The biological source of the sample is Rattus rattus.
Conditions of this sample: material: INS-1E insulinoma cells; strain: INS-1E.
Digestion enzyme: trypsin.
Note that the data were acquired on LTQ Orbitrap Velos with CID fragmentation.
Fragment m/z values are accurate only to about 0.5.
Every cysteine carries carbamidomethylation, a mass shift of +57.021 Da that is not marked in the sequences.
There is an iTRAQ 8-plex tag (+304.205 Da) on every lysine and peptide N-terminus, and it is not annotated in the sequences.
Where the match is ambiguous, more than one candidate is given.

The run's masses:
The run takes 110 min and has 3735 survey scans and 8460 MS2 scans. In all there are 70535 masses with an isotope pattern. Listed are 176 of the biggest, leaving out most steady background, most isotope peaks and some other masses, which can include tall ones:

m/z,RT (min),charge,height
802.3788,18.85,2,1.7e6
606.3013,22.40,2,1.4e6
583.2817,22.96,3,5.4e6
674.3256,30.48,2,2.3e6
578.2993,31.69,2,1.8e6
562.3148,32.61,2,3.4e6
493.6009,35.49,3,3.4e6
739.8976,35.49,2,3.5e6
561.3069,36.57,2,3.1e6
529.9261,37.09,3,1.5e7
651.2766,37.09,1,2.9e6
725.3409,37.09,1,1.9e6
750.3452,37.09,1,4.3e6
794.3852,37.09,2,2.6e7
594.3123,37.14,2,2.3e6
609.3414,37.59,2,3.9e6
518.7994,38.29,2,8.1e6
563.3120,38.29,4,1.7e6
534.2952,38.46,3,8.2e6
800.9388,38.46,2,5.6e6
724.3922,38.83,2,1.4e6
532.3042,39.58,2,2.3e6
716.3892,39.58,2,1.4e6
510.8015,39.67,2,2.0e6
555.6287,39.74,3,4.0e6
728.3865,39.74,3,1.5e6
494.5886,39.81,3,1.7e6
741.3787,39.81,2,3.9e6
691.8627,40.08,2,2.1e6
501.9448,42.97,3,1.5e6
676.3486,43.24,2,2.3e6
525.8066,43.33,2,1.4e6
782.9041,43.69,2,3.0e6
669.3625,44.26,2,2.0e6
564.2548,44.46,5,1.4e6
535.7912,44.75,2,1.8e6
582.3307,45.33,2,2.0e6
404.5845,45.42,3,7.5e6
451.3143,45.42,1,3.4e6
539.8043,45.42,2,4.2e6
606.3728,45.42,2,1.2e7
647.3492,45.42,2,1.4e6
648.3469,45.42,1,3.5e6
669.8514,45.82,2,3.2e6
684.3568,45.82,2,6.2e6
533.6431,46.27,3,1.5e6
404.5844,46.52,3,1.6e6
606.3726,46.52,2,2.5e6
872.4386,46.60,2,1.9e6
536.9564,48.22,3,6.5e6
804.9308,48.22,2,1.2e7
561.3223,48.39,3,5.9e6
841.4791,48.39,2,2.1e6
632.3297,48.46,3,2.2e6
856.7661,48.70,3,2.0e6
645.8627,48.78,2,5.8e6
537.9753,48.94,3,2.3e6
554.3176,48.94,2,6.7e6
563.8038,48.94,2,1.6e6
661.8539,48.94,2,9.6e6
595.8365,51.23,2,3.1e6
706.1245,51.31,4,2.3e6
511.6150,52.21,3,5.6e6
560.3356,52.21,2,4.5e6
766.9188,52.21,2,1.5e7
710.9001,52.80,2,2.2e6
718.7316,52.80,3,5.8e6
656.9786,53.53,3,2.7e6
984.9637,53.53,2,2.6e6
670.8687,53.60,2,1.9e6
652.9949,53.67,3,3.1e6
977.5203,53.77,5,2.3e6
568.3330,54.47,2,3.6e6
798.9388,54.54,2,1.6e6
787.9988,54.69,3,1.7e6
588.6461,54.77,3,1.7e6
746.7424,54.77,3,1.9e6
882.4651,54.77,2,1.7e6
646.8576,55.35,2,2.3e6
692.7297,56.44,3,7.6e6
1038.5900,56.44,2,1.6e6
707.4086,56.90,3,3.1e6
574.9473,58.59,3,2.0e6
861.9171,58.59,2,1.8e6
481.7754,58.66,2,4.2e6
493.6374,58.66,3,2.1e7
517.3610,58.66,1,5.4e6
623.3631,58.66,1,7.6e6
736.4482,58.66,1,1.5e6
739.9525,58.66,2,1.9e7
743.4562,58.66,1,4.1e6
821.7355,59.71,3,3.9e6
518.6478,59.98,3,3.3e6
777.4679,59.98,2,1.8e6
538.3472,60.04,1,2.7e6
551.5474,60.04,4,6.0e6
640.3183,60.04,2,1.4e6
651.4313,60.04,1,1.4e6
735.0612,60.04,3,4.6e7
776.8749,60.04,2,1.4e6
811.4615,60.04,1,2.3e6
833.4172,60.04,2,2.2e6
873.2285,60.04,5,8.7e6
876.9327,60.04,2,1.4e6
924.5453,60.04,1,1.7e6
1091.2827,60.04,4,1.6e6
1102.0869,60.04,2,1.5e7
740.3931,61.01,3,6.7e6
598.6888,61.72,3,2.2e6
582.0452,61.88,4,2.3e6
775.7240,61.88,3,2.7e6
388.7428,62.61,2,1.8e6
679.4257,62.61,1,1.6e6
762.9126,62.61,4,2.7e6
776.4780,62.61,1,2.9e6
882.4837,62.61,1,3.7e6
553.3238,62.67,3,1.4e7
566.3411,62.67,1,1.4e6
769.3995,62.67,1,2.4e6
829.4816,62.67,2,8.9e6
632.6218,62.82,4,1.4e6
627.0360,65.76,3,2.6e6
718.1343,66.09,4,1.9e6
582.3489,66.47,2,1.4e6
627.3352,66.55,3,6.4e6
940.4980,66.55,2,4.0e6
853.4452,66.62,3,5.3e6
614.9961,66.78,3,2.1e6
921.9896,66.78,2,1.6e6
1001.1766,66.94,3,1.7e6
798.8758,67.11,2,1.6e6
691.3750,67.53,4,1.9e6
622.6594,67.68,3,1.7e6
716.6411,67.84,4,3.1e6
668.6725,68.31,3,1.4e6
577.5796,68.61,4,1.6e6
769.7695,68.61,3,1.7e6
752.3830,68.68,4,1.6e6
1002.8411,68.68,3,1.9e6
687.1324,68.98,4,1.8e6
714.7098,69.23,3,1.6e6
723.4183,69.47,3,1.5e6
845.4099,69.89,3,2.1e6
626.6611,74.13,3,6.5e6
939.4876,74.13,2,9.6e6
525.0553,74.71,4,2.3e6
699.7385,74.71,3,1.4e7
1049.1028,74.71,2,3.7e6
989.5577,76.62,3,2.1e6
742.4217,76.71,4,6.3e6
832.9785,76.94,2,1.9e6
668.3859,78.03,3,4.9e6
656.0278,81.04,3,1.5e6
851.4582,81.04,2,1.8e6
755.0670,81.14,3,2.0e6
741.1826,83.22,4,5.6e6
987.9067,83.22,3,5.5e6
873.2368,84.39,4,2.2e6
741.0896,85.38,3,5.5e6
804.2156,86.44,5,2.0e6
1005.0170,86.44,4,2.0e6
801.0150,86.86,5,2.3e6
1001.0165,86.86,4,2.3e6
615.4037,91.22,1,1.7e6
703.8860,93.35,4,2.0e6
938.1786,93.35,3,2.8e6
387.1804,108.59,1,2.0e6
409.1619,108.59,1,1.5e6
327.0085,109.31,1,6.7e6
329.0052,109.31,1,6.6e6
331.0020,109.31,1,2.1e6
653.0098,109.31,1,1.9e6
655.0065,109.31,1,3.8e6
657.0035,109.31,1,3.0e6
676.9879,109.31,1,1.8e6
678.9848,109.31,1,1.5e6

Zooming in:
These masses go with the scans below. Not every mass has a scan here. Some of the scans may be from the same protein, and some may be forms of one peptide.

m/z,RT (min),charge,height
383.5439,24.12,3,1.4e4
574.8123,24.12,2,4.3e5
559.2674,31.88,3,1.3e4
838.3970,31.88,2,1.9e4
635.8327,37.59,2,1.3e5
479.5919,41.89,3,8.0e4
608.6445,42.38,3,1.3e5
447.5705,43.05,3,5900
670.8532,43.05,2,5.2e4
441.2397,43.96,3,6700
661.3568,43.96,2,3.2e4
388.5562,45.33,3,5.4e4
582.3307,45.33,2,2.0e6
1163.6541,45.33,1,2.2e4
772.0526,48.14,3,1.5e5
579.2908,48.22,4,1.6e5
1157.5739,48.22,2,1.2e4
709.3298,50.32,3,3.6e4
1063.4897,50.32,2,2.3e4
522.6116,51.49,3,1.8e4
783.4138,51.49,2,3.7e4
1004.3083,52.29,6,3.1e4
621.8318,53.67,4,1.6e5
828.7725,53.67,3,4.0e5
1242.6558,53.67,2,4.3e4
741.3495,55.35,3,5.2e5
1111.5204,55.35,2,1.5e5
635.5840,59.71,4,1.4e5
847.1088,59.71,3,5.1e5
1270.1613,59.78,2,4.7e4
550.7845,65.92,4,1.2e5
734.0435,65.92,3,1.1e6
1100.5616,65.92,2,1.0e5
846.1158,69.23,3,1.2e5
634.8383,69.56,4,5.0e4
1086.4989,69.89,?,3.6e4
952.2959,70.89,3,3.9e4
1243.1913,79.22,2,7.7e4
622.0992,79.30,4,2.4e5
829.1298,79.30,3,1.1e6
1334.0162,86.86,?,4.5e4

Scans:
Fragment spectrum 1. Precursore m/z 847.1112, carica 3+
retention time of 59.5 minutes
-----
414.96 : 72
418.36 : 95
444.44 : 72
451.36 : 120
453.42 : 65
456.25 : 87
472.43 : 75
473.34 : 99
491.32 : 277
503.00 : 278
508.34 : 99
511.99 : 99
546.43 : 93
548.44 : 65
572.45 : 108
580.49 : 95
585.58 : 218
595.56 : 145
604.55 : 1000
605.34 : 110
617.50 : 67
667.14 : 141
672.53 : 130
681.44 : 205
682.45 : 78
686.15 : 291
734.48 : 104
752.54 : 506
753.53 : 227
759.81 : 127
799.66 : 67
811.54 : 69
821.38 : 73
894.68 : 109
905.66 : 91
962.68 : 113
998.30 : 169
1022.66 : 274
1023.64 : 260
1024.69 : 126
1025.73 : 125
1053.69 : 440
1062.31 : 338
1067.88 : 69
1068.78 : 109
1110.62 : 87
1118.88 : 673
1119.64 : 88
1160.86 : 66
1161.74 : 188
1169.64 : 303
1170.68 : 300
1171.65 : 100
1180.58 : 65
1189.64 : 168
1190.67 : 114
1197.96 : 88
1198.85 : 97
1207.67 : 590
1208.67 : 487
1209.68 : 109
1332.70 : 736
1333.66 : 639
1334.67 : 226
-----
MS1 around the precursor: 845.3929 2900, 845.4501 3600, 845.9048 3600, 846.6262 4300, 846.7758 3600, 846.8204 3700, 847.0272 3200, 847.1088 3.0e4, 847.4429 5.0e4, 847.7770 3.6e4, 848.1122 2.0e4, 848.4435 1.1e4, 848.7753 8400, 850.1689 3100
Possible sequences:
1. SVPM(ox)STVFYPSDGVATEK (confidence 99%)
Assignments: 451.36 y1, 473.34 b2-H2O, 491.32 b2, 580.49 y2, 604.55 y9++, 667.14 b9++, 681.44 y3, 682.45 y3 M+1, 686.15 y10++, 734.48 y4-H2O, 752.54 y4, 753.53 y4 M+1, 1022.66 b7, 1110.62 y8, 1169.64 b8, 1189.64 y9-H2O, 1190.67 y9-H2O M+1, 1207.67 y9, 1208.67 y9 M+1, 1332.70 b9, 1333.66 b9 M+1

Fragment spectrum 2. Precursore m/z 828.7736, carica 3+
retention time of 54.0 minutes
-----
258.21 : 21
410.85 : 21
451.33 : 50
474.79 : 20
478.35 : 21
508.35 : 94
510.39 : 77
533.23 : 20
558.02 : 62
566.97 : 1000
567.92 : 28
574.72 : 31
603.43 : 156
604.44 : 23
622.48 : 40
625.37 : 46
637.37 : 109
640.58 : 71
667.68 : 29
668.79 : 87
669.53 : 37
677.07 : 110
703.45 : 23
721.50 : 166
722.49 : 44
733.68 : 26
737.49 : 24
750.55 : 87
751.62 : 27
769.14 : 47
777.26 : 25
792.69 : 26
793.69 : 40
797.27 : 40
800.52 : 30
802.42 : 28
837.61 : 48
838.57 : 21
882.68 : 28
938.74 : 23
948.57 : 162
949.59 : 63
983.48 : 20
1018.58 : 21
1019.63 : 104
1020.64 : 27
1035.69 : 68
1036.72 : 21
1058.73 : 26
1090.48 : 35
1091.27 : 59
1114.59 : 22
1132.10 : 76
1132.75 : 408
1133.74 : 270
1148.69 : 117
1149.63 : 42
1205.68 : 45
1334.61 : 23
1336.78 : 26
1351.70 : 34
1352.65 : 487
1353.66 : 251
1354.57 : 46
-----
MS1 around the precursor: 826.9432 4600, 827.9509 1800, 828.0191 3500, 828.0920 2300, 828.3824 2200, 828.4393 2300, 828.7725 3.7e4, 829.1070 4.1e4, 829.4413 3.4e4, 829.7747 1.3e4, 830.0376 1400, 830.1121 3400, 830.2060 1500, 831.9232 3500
Possible sequences:
1. SETVVQAEGM(ox)PPTSLEGK (confidence 99%)
Assignments: 451.33 y1, 508.35 y2, 566.97 y8++, 603.43 b9++, 622.48 b3, 637.37 y3, 640.58 y9++, 668.79 y10++, 677.07 b10++, 703.45 b4-H2O, 721.50 b4, 722.49 b4 M+1, 750.55 y4, 751.62 y4 M+1, 769.14 y12++, 837.61 y5, 838.57 y5 M+1, 882.68 y14++, 938.74 y6, 948.57 b6, 949.59 b6 M+1, 1019.63 b7, 1020.64 b7 M+1, 1035.69 y7, 1036.72 y7 M+1, 1132.75 y8, 1133.74 y8 M+1, 1148.69 b8, 1149.63 b8 M+1, 1205.68 b9, 1336.78 y10, 1352.65 b10, 1353.66 b10 M+1

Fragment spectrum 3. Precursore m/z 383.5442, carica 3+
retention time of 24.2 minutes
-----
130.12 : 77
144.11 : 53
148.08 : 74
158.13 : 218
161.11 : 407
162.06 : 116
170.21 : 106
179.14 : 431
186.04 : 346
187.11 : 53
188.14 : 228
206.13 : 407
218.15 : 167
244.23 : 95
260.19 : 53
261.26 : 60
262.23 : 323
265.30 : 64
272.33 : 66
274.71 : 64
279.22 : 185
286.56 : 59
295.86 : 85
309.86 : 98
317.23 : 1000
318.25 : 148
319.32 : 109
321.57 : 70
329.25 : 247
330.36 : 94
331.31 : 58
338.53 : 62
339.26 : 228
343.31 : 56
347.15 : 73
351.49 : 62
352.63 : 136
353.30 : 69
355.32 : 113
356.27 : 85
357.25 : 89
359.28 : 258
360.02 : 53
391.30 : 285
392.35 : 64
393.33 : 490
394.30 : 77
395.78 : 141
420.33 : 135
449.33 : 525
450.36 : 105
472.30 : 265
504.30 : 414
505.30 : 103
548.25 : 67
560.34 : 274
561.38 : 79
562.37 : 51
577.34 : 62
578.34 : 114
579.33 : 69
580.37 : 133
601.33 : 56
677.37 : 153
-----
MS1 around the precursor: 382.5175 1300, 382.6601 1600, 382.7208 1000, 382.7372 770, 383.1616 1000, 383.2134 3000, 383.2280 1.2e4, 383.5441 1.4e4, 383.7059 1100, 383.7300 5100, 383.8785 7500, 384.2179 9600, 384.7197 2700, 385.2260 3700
Possible sequences:
1. DQELSPR (confidence 90%)
Assignments: 158.13 y1-NH3, 272.33 y2, 359.28 y3, 395.78 b4++, 420.33 b1, 472.30 y4, 548.25 b2, 601.33 y5, 677.37 b3

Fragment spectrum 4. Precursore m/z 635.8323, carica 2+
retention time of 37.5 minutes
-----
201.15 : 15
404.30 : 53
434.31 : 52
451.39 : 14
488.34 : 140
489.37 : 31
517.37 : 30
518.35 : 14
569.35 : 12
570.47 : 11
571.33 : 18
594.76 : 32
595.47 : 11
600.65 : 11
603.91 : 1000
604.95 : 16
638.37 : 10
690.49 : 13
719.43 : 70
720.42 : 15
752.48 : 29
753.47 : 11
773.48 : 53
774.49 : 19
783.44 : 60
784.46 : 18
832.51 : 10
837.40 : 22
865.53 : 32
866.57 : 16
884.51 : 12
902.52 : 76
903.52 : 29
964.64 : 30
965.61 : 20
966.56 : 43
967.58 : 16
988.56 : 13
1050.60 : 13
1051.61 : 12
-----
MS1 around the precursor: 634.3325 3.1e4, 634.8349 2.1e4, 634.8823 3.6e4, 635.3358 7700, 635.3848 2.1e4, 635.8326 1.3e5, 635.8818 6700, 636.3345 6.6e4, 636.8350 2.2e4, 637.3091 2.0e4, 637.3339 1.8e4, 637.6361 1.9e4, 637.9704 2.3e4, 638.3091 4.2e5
Possible sequences:
1. EM(ox)SDILSR (confidence 35%)
2. something else (confidence 65%)
Assignments: 434.31 b1, 488.34 y4, 489.37 y4 M+1, 783.44 b4, 784.46 b4 M+1, 837.40 y7

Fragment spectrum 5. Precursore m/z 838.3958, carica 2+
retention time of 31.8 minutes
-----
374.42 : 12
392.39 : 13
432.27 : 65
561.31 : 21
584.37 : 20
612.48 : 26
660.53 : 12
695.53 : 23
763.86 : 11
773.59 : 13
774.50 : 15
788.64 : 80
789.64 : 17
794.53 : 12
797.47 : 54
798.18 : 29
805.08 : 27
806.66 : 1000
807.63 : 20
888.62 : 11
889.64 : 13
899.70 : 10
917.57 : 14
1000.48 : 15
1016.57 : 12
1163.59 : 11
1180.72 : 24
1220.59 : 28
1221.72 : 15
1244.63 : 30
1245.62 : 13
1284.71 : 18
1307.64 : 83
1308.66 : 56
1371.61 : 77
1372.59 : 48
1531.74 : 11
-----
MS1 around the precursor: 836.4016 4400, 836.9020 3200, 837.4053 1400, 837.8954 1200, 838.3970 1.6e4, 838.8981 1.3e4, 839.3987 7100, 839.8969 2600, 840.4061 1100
Possible sequences:
1. SGYM(ox)EGAVEAGER (confidence 90%)
Assignments: 432.27 y4, 561.31 y5, 612.48 b3, 788.64 y8, 789.64 y8 M+1, 1016.57 b7, 1244.63 b9, 1245.62 b9 M+1

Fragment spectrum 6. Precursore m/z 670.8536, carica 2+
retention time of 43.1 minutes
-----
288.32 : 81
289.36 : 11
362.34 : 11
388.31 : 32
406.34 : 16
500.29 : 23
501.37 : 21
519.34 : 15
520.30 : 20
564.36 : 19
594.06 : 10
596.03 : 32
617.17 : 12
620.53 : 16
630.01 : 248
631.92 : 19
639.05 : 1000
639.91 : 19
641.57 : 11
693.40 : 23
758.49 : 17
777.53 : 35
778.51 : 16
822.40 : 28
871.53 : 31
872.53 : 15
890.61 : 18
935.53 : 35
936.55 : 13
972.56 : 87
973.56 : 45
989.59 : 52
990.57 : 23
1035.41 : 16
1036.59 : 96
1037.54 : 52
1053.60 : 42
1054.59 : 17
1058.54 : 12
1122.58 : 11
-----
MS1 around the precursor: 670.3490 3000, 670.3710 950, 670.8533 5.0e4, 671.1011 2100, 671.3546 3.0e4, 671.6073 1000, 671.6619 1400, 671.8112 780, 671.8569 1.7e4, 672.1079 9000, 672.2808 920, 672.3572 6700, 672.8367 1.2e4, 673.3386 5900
Possible sequences:
1. TLEEM(ox)ELR (confidence 85%)
2. something else (confidence 15%)
Assignments: 288.32 y2, 693.40 y5, 777.53 b4, 778.51 b4 M+1, 822.40 y6, 935.53 y7, 936.55 y7 M+1, 1036.59 b6-NH3, 1037.54 b6-NH3 M+1, 1053.60 b6, 1054.59 b6 M+1

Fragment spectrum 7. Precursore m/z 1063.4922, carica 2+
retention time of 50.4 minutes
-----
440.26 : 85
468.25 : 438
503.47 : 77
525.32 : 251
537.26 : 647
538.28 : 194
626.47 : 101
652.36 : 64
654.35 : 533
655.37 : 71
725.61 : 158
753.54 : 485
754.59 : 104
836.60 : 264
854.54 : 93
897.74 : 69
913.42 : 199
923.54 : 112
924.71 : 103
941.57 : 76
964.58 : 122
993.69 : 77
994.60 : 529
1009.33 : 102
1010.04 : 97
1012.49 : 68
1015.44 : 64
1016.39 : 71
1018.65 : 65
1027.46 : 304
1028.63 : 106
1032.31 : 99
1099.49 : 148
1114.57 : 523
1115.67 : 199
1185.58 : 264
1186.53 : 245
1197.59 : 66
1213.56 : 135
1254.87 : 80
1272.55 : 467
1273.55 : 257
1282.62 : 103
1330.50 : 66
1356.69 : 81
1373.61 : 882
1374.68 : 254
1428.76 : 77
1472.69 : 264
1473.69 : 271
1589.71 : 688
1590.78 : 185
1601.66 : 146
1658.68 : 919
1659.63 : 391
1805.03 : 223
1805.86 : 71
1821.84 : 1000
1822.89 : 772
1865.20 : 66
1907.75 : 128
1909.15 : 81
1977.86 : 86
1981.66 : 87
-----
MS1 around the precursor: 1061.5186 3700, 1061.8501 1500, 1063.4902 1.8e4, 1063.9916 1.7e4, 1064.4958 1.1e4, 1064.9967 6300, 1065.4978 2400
Possible sequences:
1. YGEVTSASNCTDFQSR (confidence 99%)
Assignments: 440.26 a1, 468.25 b1, 525.32 b2, 537.26 y4, 538.28 y4 M+1, 626.47 a3, 652.36 y5, 654.35 b3, 655.37 b3 M+1, 753.54 b4 or y6, 836.60 b5-H2O, 854.54 b5, 913.42 y7, 923.54 b6-H2O, 941.57 b6, 994.60 b7-H2O, 1012.49 b7, 1027.46 y8, 1028.63 y8 M+1, 1099.49 b8, 1114.57 y9, 1115.67 y9 M+1, 1185.58 y10, 1186.53 y10 M+1, 1213.56 b9, 1272.55 y11, 1273.55 y11 M+1, 1373.61 y12, 1374.68 y12 M+1, 1472.69 y13, 1473.69 y13 M+1, 1589.71 b12, 1590.78 b12 M+1, 1601.66 y14, 1658.68 y15, 1659.63 y15 M+1

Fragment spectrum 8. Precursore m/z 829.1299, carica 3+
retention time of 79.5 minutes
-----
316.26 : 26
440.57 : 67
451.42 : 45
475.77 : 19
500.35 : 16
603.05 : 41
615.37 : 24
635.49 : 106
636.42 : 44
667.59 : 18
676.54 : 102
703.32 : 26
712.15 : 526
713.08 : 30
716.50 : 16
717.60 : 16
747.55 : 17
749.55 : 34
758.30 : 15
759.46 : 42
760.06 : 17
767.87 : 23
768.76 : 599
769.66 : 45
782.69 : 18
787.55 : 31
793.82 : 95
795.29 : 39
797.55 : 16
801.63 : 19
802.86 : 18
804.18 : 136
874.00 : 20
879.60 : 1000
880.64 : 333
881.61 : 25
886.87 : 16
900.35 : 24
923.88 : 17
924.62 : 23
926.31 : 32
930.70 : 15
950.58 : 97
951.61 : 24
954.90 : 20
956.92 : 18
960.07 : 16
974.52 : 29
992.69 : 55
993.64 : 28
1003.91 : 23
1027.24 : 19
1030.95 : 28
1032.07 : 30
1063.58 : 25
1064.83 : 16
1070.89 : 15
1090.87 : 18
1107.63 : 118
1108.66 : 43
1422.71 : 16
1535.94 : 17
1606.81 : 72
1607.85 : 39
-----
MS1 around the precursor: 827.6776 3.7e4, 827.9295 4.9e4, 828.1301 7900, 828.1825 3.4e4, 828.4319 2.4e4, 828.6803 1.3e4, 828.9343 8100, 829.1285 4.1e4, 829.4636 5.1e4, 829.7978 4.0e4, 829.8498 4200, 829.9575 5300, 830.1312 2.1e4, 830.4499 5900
Possible sequences:
1. TTELATADPFALAPFPSK (confidence 99%)
Assignments: 440.57 y5++, 451.42 y1, 603.05 b9++, 635.49 y3, 676.54 b10++, 712.15 b11++, 749.55 b4, 759.46 b12-H2O++, 768.76 b12++, 804.18 b13++, 879.60 y5, 880.64 y5 M+1, 926.31 b15++, 950.58 y6, 951.61 y6 M+1, 992.69 b7, 993.64 b7 M+1, 1063.58 y7, 1107.63 b8, 1108.66 b8 M+1, 1535.94 b12, 1606.81 b13, 1607.85 b13 M+1

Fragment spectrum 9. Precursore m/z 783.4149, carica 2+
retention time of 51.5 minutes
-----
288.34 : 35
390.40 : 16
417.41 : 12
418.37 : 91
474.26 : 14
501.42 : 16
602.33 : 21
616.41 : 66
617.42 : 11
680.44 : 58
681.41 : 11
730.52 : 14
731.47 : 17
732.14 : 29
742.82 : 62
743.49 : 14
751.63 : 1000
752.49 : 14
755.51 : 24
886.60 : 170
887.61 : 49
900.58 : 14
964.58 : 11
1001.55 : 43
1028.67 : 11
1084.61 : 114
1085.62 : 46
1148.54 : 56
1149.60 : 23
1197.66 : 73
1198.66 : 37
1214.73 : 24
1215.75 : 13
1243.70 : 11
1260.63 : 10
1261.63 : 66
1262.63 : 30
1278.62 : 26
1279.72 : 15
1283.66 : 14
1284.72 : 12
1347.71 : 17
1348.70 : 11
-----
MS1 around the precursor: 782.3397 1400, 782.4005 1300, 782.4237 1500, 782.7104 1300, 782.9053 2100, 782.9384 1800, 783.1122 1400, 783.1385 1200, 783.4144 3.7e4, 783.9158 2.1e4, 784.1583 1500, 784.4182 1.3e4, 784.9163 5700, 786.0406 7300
Possible sequences:
1. IM(ox)DNGIQGELR (confidence 99%)
Assignments: 288.34 y2, 390.40 a1, 418.37 b1, 602.33 y5, 680.44 b3, 681.41 b3 M+1, 755.51 y7-NH3, 886.60 y8, 887.61 y8 M+1, 964.58 b6, 1001.55 y9, 1148.54 y10, 1149.60 b8, 1260.63 b9-H2O, 1261.63 b9-NH3, 1262.63 b9-NH3 M+1, 1278.62 b9, 1279.72 b9 M+1

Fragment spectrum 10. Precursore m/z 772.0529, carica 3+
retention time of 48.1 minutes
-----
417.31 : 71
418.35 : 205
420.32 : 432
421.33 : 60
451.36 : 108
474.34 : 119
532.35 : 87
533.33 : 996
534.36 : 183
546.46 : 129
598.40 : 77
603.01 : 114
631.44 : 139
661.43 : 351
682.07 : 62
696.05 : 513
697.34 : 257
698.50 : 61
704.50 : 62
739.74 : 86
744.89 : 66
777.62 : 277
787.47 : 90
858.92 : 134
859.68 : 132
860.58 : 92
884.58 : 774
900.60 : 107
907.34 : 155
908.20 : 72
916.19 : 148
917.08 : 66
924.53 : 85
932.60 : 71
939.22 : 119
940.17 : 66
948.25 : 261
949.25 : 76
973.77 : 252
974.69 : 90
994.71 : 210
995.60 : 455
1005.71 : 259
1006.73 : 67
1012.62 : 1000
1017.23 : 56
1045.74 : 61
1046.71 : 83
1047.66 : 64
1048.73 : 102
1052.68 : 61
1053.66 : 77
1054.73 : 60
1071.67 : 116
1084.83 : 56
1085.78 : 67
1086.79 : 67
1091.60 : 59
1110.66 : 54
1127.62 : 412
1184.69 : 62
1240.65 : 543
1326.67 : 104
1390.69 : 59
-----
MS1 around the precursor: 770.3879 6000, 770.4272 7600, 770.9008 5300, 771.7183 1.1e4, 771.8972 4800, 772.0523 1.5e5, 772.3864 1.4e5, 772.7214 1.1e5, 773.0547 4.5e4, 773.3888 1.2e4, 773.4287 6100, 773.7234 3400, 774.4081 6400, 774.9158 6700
Possible sequences:
1. DQREEELGEYYM(ox)K (confidence 99%)
Assignments: 417.31 b4++, 420.32 b1, 421.33 b1 M+1, 451.36 y1, 546.46 b6++, 598.40 y2, 603.01 b7++, 631.44 b8++, 696.05 b9++, 704.50 b3, 777.62 b10++, 858.92 b11++, 924.53 y4, 932.60 b12++, 948.25 y12++, 1053.66 y5, 1054.73 y5 M+1, 1091.60 b6, 1110.66 y6, 1390.69 b9

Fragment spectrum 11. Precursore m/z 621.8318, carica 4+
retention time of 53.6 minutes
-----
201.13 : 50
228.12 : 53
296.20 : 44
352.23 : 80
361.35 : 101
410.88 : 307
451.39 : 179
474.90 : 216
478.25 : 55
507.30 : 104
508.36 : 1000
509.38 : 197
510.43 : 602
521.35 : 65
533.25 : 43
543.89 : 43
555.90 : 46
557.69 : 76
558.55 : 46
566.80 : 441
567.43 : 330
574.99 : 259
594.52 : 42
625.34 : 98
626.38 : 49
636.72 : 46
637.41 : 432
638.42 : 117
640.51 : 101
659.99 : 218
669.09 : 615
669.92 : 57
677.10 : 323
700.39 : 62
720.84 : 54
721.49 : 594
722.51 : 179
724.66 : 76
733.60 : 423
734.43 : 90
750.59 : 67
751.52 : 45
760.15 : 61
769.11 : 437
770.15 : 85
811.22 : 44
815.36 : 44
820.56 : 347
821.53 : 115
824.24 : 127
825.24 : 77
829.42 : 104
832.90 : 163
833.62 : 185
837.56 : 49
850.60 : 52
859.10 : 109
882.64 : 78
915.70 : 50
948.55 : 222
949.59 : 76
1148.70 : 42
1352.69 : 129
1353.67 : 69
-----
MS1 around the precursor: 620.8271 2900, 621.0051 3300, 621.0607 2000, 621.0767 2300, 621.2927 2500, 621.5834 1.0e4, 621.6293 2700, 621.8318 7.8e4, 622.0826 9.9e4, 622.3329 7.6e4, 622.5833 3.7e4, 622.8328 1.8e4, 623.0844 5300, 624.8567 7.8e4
Same neutral mass as scan 2, in a different charge state and at about the same time. Recurring here: that scan's y3, y4, y5, y8++, y9++, y10++, y12++ and y14++.
Possible sequences:
1. SETVVQAEGM(ox)PPTSLEGK (confidence 99%)
Assignments: 361.35 b4++, 410.88 b5++, 451.39 y1, 474.90 b6++, 508.36 y2, 509.38 y2 M+1, 510.43 b7++, 521.35 b2, 566.80 y8++, 574.99 b8++, 637.41 y3, 638.42 y3 M+1, 640.51 y9++, 659.99 y10-H2O++, 669.09 y10++, 677.10 b10++, 721.49 b4, 722.51 b4 M+1, 733.60 y11++, 750.59 y4, 769.11 y12++, 815.36 b13-H2O++, 820.56 b5, 821.53 b5 M+1, 824.24 b13++ or y13-H2O++, 832.90 y13++, 837.56 y5, 859.10 b14-H2O++, 882.64 y14++, 915.70 b15-H2O++, 948.55 b6, 949.59 b6 M+1, 1148.70 b8, 1352.69 b10, 1353.67 b10 M+1

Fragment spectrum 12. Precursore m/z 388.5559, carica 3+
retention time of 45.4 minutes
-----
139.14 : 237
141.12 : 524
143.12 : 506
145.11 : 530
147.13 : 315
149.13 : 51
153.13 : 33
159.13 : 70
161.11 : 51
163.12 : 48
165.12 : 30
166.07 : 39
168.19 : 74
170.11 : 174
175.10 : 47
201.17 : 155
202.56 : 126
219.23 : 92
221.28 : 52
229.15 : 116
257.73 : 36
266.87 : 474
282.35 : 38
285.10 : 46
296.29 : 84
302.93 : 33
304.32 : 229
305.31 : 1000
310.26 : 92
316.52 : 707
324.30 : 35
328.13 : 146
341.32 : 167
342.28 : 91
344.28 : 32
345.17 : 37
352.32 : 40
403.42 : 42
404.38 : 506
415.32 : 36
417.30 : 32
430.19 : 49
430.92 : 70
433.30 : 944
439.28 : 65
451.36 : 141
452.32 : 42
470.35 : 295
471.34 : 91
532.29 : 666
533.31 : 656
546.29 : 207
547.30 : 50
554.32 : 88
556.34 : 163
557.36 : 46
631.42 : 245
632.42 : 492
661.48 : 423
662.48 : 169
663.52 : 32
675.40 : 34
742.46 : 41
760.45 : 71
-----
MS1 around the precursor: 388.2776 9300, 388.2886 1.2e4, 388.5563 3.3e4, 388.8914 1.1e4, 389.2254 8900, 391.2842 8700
Possible sequences:
1. VEVVEER (confidence 98%)
Assignments: 175.10 y1, 266.87 y4++, 304.32 y2, 316.52 y5++, 404.38 b1, 415.32 y3-H2O, 430.92 b5++, 433.30 y3, 532.29 y4, 631.42 y5, 632.42 b3, 742.46 y6-H2O, 760.45 y6

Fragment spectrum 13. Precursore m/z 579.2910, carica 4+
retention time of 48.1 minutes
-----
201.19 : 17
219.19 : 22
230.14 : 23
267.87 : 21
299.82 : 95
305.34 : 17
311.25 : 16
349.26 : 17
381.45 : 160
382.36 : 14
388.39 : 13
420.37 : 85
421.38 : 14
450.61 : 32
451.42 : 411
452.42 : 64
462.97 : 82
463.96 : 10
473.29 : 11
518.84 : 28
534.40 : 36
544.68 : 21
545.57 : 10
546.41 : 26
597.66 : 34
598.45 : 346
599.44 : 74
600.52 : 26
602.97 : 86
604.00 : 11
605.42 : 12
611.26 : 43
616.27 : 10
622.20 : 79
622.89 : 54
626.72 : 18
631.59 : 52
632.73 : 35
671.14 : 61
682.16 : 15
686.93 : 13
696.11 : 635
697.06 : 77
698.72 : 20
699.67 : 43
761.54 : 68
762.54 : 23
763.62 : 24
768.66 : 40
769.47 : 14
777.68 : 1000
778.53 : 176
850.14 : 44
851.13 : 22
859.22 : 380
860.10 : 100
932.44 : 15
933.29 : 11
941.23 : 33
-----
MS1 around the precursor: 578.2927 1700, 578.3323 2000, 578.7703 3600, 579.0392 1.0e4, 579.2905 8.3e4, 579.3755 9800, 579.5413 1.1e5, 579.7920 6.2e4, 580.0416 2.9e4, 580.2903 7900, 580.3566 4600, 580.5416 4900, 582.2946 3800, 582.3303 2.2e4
The same neutral mass as scan 10, in a different charge state and at about the same time. Recurring here: scan 10's b6++, b7++, b8++, b9++, b10++, b11++, y1 and y2.
Possible sequences:
1. DQREEELGEYYM(ox)K (confidence 99%)
Assignments: 299.82 y2++, 381.45 y3++, 420.37 b1, 421.38 b1 M+1, 451.42 y1, 452.42 y1 M+1, 462.97 y4++, 546.41 b6++, 598.45 y2, 599.44 y2 M+1, 602.97 b7++, 631.59 b8++, 696.11 b9++, 761.54 y3, 762.54 y3 M+1, 777.68 b10++, 859.22 b11++

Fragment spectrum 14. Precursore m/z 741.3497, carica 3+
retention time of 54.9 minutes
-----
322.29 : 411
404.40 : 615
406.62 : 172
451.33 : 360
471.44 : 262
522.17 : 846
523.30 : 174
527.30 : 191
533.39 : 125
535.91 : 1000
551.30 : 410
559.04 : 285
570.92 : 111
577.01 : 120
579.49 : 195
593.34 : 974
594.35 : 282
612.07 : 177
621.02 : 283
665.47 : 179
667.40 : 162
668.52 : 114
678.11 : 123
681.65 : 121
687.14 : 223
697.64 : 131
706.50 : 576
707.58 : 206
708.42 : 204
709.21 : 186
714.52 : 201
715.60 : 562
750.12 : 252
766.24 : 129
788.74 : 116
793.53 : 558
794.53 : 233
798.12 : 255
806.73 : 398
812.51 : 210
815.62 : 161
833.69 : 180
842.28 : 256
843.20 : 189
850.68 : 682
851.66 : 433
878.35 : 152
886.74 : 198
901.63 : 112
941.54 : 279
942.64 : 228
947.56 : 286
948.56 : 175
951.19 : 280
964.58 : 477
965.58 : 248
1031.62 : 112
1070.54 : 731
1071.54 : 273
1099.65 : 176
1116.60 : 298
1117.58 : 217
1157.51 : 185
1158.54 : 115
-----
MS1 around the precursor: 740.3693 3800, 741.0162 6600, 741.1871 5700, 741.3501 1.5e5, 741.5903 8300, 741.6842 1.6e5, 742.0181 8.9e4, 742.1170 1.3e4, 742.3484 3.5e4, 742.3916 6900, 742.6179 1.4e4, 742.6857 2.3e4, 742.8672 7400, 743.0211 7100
Possible sequences:
1. VM(ox)NM(ox)EESTNGSLAAEFR (confidence 99%)
Assignments: 322.29 y2, 404.40 b1, 451.33 y3, 522.17 y4, 523.30 y4 M+1, 533.39 y10++ or b2-H2O, 551.30 b2, 577.01 y11++, 593.34 y5, 594.35 y5 M+1, 621.02 b8-H2O++, 665.47 b3, 687.14 b9++, 706.50 y6, 707.58 y6 M+1, 715.60 b10++, 793.53 y7, 794.53 y7 M+1, 806.73 b12-H2O++, 812.51 b4, 815.62 b12++, 850.68 y8, 851.66 y8 M+1, 886.74 b14++, 941.54 b5, 947.56 y9-NH3, 948.56 y9-NH3 M+1, 951.19 b15++, 964.58 y9, 965.58 y9 M+1, 1070.54 b6, 1071.54 b6 M+1, 1157.51 b7, 1158.54 b7 M+1

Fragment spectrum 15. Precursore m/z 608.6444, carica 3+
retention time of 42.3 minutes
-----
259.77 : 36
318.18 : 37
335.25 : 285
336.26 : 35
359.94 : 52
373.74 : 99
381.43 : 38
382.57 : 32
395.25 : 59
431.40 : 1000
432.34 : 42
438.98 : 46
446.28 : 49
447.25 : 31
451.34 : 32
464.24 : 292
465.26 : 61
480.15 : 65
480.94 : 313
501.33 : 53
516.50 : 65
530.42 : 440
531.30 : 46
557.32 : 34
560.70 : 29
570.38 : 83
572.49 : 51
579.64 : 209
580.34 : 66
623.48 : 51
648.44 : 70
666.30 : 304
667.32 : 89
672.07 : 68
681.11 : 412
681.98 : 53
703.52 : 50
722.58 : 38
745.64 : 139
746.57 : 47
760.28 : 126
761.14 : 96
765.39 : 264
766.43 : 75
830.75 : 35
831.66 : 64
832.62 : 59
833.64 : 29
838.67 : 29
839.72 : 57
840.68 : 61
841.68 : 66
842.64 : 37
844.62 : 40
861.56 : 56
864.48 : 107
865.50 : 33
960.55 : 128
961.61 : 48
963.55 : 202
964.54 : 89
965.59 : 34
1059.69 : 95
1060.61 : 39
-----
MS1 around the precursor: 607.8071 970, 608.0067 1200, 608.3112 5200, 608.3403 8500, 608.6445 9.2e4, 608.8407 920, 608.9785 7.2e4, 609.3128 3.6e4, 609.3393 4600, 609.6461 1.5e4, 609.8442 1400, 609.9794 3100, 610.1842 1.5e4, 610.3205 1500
Possible sequences:
1. GRVEDVVVSDECR (confidence 99%)
Assignments: 259.77 b2++, 318.18 y2-NH3, 335.25 y2, 373.74 b4++, 431.40 b5++, 446.28 y3-H2O, 464.24 y3, 465.26 y3 M+1, 480.94 b6++, 530.42 b7++, 623.48 b9++, 666.30 y5, 667.32 y5 M+1, 681.11 b10++, 745.64 b11++, 765.39 y6, 766.43 y6 M+1, 861.56 b5, 864.48 y7, 865.50 y7 M+1, 960.55 b6, 961.61 b6 M+1, 963.55 y8, 964.54 y8 M+1, 1059.69 b7, 1060.61 b7 M+1

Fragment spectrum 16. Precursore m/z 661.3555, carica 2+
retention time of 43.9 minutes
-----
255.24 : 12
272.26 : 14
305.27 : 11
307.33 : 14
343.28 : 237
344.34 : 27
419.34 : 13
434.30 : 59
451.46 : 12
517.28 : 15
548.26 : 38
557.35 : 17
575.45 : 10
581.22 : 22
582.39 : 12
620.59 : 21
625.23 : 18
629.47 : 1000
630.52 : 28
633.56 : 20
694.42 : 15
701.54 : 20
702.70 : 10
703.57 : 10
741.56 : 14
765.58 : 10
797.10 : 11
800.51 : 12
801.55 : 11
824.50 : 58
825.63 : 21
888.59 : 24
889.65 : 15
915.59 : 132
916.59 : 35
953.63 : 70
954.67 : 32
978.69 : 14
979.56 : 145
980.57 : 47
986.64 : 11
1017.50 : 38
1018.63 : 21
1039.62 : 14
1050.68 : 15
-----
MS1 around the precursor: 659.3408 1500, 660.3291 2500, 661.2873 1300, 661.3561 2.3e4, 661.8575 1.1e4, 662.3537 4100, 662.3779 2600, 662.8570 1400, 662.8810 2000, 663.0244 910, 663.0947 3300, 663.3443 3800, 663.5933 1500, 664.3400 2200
Possible sequences:
1. EM(ox)LAVDAPR (confidence 99%)
Assignments: 272.26 y2, 343.28 y3, 434.30 b1, 581.22 b2, 888.59 y8, 889.65 y8 M+1, 979.56 b6, 980.57 b6 M+1

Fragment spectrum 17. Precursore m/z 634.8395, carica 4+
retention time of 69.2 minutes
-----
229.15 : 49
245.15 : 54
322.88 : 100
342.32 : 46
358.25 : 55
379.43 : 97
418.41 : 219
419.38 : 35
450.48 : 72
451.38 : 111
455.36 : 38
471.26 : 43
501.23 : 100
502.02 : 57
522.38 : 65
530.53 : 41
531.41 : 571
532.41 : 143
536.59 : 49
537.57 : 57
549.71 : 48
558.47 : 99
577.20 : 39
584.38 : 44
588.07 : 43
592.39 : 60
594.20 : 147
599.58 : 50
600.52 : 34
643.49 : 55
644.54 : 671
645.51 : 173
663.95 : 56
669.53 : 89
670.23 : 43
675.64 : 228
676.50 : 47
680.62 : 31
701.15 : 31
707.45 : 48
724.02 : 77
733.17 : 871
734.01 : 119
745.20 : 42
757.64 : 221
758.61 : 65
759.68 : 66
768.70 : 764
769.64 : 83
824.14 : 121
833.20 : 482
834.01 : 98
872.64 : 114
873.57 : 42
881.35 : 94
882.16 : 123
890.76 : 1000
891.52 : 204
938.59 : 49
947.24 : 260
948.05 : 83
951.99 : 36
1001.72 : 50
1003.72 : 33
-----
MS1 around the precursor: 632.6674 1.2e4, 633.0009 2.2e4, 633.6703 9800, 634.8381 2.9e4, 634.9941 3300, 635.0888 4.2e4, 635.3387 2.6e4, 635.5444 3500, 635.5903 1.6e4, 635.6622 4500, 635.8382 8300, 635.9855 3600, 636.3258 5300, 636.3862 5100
Possible sequences:
1. IIILDEADSM(ox)TDGAQQALRR (confidence 99%)
Assignments: 379.43 b4++, 418.41 b1, 419.38 b1 M+1, 531.41 b2, 532.41 b2 M+1, 558.47 y10++, 594.20 y16+++, 643.49 y5, 644.54 b3, 645.51 b3 M+1, 669.53 y18+++, 675.64 y12++, 733.17 y13++, 757.64 b4, 758.61 b4 M+1, 768.70 y14++, 824.14 y15-H2O++, 833.20 y15++, 872.64 b5, 873.57 b5 M+1, 890.76 y16++, 947.24 y17++, 1001.72 b6, 1003.72 y18++

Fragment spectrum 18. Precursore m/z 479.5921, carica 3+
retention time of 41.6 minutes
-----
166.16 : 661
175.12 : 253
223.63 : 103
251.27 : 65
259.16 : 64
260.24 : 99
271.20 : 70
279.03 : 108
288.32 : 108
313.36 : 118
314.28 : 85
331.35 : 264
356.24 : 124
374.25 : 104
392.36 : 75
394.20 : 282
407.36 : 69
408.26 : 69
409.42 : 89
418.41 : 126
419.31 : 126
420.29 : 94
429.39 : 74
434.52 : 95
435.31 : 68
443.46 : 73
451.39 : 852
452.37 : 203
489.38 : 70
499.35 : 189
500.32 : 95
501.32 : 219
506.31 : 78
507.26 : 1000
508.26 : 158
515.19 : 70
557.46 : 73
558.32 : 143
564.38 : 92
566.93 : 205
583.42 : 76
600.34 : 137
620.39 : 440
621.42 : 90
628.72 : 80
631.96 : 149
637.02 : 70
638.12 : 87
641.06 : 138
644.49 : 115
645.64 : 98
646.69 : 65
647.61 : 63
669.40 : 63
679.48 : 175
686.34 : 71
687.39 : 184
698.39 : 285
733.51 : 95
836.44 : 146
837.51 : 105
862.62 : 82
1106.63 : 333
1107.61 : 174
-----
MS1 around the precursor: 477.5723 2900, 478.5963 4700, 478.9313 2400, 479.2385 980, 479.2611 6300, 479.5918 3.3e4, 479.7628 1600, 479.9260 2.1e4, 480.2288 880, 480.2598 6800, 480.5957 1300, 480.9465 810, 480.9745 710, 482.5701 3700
Possible sequences:
1. SDLLEEDRR (confidence 99%)
Assignments: 166.16 y2++, 175.12 y1, 223.63 y3++, 288.32 y4++, 331.35 y2, 392.36 b1, 409.42 y6++, 489.38 b2-H2O, 507.26 b2, 508.26 b2 M+1, 558.32 y4-NH3, 620.39 b3, 621.42 b3 M+1, 631.96 b8++, 686.34 y5-H2O, 733.51 b4, 862.62 b5, 1106.63 b7, 1107.61 b7 M+1

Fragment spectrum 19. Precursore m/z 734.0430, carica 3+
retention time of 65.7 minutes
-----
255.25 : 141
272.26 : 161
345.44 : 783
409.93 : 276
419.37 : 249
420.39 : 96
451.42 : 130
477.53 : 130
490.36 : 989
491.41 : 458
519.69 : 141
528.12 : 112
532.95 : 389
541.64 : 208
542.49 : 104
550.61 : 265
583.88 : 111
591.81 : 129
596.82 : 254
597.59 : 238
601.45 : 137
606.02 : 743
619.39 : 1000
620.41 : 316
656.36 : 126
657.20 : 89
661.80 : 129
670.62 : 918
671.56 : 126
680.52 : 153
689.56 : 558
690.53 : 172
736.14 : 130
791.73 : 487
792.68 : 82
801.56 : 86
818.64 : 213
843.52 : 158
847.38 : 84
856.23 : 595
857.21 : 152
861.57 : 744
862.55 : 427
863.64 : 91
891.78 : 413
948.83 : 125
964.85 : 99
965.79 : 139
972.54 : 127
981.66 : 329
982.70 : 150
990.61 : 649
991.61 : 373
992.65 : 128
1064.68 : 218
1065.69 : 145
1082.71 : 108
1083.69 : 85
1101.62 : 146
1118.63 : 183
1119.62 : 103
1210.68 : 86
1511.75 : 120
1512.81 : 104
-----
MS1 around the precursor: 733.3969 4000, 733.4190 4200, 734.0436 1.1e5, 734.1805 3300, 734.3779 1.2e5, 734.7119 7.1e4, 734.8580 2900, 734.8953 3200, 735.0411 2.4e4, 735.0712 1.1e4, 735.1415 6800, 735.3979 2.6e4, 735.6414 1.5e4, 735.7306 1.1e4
Possible sequences:
1. RLDEYTQEEIEAFPR (confidence 99%)
Assignments: 255.25 y2-NH3, 272.26 y2, 345.44 b3++, 409.93 b4++, 419.37 y3, 420.39 y3 M+1, 490.36 y4, 601.45 y5-H2O or y10-H2O++, 606.02 b7++, 619.39 y5, 620.41 y5 M+1, 670.62 b8++, 689.56 b3, 690.53 b3 M+1, 791.73 b10++, 801.56 b4-NH3, 818.64 b4, 843.52 y7-H2O, 856.23 b11++, 861.57 y7, 862.55 y7 M+1, 891.78 b12++, 981.66 b5, 982.70 b5 M+1, 990.61 y8, 991.61 y8 M+1, 1064.68 b6-H2O, 1082.71 b6, 1083.69 b6 M+1, 1101.62 y9-NH3, 1118.63 y9, 1119.62 y9 M+1, 1210.68 b7, 1511.75 y12, 1512.81 y12 M+1

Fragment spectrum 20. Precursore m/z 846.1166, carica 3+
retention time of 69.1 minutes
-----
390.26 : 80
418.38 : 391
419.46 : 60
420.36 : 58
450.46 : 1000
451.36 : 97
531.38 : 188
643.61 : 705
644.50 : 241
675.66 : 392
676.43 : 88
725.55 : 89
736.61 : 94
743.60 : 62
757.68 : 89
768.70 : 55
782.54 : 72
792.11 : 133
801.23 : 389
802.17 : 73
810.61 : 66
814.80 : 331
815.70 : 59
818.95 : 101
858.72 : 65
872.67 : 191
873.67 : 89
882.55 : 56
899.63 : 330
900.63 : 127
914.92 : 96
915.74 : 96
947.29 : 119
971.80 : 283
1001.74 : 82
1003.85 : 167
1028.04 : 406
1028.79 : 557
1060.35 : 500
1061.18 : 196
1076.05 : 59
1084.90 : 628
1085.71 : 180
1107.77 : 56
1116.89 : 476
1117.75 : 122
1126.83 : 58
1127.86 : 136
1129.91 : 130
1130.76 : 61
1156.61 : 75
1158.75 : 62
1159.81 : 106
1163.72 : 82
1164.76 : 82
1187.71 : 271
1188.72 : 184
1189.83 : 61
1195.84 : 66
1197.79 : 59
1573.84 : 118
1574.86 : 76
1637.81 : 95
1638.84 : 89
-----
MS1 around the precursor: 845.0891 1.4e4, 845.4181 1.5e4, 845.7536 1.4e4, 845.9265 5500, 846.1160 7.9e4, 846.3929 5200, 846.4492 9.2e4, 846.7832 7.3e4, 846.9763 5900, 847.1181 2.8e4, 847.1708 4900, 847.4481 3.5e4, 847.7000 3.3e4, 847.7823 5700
Same neutral mass as scan 17, at another charge and at about the same time. The peaks in common include that scan's b4, b5, b6, y5, y12++, y14++, y17++ and y18++.
Possible sequences:
1. IIILDEADSM(ox)TDGAQQALRR (confidence 90%)
Assignments: 418.38 b1, 419.46 b1 M+1, 450.46 y8++, 531.38 b2, 643.61 y5, 675.66 y12++, 757.68 b4, 768.70 y14++, 810.61 b12-H2O++, 872.67 b5, 873.67 b5 M+1, 882.55 y8-NH3, 899.63 y8, 900.63 y8 M+1, 947.29 y17++, 1001.74 b6, 1003.85 y18++, 1060.35 y19++, 1159.81 a8, 1187.71 b8, 1188.72 b8 M+1, 1637.81 b12, 1638.84 b12 M+1

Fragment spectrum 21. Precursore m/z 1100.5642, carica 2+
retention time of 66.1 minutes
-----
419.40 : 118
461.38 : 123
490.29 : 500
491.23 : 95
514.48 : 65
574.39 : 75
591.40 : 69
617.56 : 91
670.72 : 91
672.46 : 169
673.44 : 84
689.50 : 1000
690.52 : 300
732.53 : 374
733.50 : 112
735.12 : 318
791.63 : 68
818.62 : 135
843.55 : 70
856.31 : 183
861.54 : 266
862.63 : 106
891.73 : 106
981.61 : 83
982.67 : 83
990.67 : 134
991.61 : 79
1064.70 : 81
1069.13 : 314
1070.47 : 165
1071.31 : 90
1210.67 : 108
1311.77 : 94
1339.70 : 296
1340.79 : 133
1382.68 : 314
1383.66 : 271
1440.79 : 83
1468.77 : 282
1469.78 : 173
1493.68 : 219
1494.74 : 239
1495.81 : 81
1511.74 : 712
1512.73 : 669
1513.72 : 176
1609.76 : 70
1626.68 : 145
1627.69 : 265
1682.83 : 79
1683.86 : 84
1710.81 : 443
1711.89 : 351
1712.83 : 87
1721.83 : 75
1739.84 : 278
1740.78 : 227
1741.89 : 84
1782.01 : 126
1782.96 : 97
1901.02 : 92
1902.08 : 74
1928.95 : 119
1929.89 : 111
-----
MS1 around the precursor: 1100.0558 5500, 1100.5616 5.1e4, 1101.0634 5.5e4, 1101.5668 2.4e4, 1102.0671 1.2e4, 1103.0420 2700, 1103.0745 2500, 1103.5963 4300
Same neutral mass as scan 19, at another charge and at about the same time. Recurring here: that scan's b4, b5, b7, b10++, y3, y4, y7 and y12.
Possible sequences:
1. RLDEYTQEEIEAFPR (confidence 99%)
Assignments: 419.40 y3, 461.38 b1, 490.29 y4, 491.23 y4 M+1, 574.39 b2, 672.46 b3-NH3, 673.44 b3-NH3 M+1, 689.50 b3, 690.52 b3 M+1, 732.53 y6, 733.50 y6 M+1, 735.12 b9++, 791.63 b10++, 818.62 b4, 843.55 y7-H2O, 861.54 y7, 862.63 y7 M+1, 981.61 b5, 1064.70 b6-H2O, 1210.67 b7, 1339.70 b8, 1340.79 b8 M+1, 1382.68 y11, 1383.66 y11 M+1, 1440.79 a9, 1468.77 b9, 1469.78 b9 M+1, 1493.68 y12-H2O, 1494.74 y12-NH3, 1495.81 y12-NH3 M+1, 1511.74 y12, 1512.73 y12 M+1, 1609.76 y13-NH3, 1626.68 y13, 1682.83 a11, 1710.81 b11, 1711.89 b11 M+1, 1721.83 y14-H2O, 1739.84 y14, 1740.78 y14 M+1, 1782.01 b12, 1782.96 b12 M+1, 1901.02 a13, 1928.95 b13, 1929.89 b13 M+1

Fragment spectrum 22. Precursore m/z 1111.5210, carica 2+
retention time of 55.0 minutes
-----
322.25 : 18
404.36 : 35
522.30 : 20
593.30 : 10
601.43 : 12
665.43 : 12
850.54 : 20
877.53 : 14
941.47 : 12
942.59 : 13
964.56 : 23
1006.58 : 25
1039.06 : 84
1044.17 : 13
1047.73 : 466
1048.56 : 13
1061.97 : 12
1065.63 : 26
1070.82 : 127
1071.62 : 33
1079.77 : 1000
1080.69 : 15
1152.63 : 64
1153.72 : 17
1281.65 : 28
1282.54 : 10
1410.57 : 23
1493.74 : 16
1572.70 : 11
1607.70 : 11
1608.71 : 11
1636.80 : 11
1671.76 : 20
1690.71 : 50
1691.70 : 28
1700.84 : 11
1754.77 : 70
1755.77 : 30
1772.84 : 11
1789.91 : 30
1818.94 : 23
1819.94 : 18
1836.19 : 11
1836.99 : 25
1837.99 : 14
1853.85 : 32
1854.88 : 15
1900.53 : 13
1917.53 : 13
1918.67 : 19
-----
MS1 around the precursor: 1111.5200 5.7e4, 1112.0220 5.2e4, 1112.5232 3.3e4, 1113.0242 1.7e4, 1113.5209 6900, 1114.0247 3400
Same neutral mass as scan 14, at another charge and at about the same time. Shared peaks include that scan's b1, b3, b5, y2, y4 and y9.
Possible sequences:
1. VM(ox)NM(ox)EESTNGSLAAEFR (confidence 99%)
Assignments: 322.25 y2, 404.36 b1, 522.30 y4, 665.43 b3, 941.47 b5, 964.56 y9, 1065.63 y10, 1152.63 y11, 1153.72 y11 M+1, 1281.65 y12, 1282.54 y12 M+1, 1410.57 y13, 1671.76 y15, 1700.84 b13, 1754.77 b14-NH3, 1755.77 b14-NH3 M+1, 1818.94 y16, 1819.94 y16 M+1

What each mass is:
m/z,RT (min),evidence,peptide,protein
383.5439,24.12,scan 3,DQELSPR,Ndufb6
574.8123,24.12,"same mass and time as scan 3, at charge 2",DQELSPR,Ndufb6
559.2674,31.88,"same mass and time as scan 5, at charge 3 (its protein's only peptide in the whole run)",SGYM(ox)EGAVEAGER,Maob (or a close relative) (rests on one peptide)
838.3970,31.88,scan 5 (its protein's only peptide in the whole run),SGYM(ox)EGAVEAGER,Maob (or a close relative) (rests on one peptide)
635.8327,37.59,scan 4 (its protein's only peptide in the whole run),EM(ox)SDILSR (only a guess),"Myo6, if the peptide is right (rests on one peptide)"
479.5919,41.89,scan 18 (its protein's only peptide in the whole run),SDLLEEDRR,Rab24 (rests on one peptide)
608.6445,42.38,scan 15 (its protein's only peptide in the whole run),GRVEDVVVSDECR,Gnpnat1 (rests on one peptide)
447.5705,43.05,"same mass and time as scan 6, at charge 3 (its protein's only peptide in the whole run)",TLEEM(ox)ELR,Erc1 (or a close relative) (rests on one peptide)
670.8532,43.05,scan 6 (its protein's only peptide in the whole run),TLEEM(ox)ELR,Erc1 (or a close relative) (rests on one peptide)
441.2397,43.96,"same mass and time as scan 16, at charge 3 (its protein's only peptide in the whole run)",EM(ox)LAVDAPR,Ide (rests on one peptide)
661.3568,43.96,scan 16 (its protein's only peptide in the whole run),EM(ox)LAVDAPR,Ide (rests on one peptide)
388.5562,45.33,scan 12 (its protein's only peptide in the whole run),VEVVEER,Mvp (rests on one peptide)
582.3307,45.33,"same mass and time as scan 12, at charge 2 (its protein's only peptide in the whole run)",VEVVEER,Mvp (rests on one peptide)
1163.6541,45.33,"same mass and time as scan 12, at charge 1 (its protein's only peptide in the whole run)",VEVVEER,Mvp (rests on one peptide)
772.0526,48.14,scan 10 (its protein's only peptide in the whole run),DQREEELGEYYM(ox)K,Supt5h (rests on one peptide)
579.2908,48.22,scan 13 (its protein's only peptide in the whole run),DQREEELGEYYM(ox)K,Supt5h (rests on one peptide)
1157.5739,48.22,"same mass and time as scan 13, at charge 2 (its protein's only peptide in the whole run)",DQREEELGEYYM(ox)K,Supt5h (rests on one peptide)
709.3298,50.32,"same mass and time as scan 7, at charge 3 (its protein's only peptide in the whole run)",YGEVTSASNCTDFQSR,Sars2 (rests on one peptide)
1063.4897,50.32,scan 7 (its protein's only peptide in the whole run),YGEVTSASNCTDFQSR,Sars2 (rests on one peptide)
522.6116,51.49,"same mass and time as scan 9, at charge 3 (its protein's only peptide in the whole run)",IM(ox)DNGIQGELR,Zdhhc5 (rests on one peptide)
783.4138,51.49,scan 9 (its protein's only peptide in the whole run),IM(ox)DNGIQGELR,Zdhhc5 (rests on one peptide)
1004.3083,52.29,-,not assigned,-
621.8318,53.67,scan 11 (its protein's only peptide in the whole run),SETVVQAEGM(ox)PPTSLEGK,Crybg3 (rests on one peptide)
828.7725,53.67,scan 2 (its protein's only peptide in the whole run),SETVVQAEGM(ox)PPTSLEGK,Crybg3 (rests on one peptide)
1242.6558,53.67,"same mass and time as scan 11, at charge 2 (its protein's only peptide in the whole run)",SETVVQAEGM(ox)PPTSLEGK,Crybg3 (rests on one peptide)
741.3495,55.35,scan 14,VM(ox)NM(ox)EESTNGSLAAEFR,Stat1
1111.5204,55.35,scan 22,VM(ox)NM(ox)EESTNGSLAAEFR,Stat1
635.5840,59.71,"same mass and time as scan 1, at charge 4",SVPM(ox)STVFYPSDGVATEK,Tkt
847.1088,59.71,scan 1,SVPM(ox)STVFYPSDGVATEK,Tkt
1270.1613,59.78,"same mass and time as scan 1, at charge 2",SVPM(ox)STVFYPSDGVATEK,Tkt
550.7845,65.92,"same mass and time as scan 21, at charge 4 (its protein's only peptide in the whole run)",RLDEYTQEEIEAFPR,Mrpl13 (rests on one peptide)
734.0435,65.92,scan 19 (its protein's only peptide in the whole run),RLDEYTQEEIEAFPR,Mrpl13 (rests on one peptide)
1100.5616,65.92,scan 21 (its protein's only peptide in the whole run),RLDEYTQEEIEAFPR,Mrpl13 (rests on one peptide)
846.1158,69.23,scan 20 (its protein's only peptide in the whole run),IIILDEADSM(ox)TDGAQQALRR,Rfc2 (rests on one peptide)
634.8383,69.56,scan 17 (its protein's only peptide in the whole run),IIILDEADSM(ox)TDGAQQALRR,Rfc2 (rests on one peptide)
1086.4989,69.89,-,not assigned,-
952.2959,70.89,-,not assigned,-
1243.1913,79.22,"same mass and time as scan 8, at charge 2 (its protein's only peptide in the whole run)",TTELATADPFALAPFPSK,RCG55996 (A6IAZ6) (rests on one peptide)
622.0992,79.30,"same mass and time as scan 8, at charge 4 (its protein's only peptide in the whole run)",TTELATADPFALAPFPSK,RCG55996 (A6IAZ6) (rests on one peptide)
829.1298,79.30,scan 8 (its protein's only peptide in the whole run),TTELATADPFALAPFPSK,RCG55996 (A6IAZ6) (rests on one peptide)
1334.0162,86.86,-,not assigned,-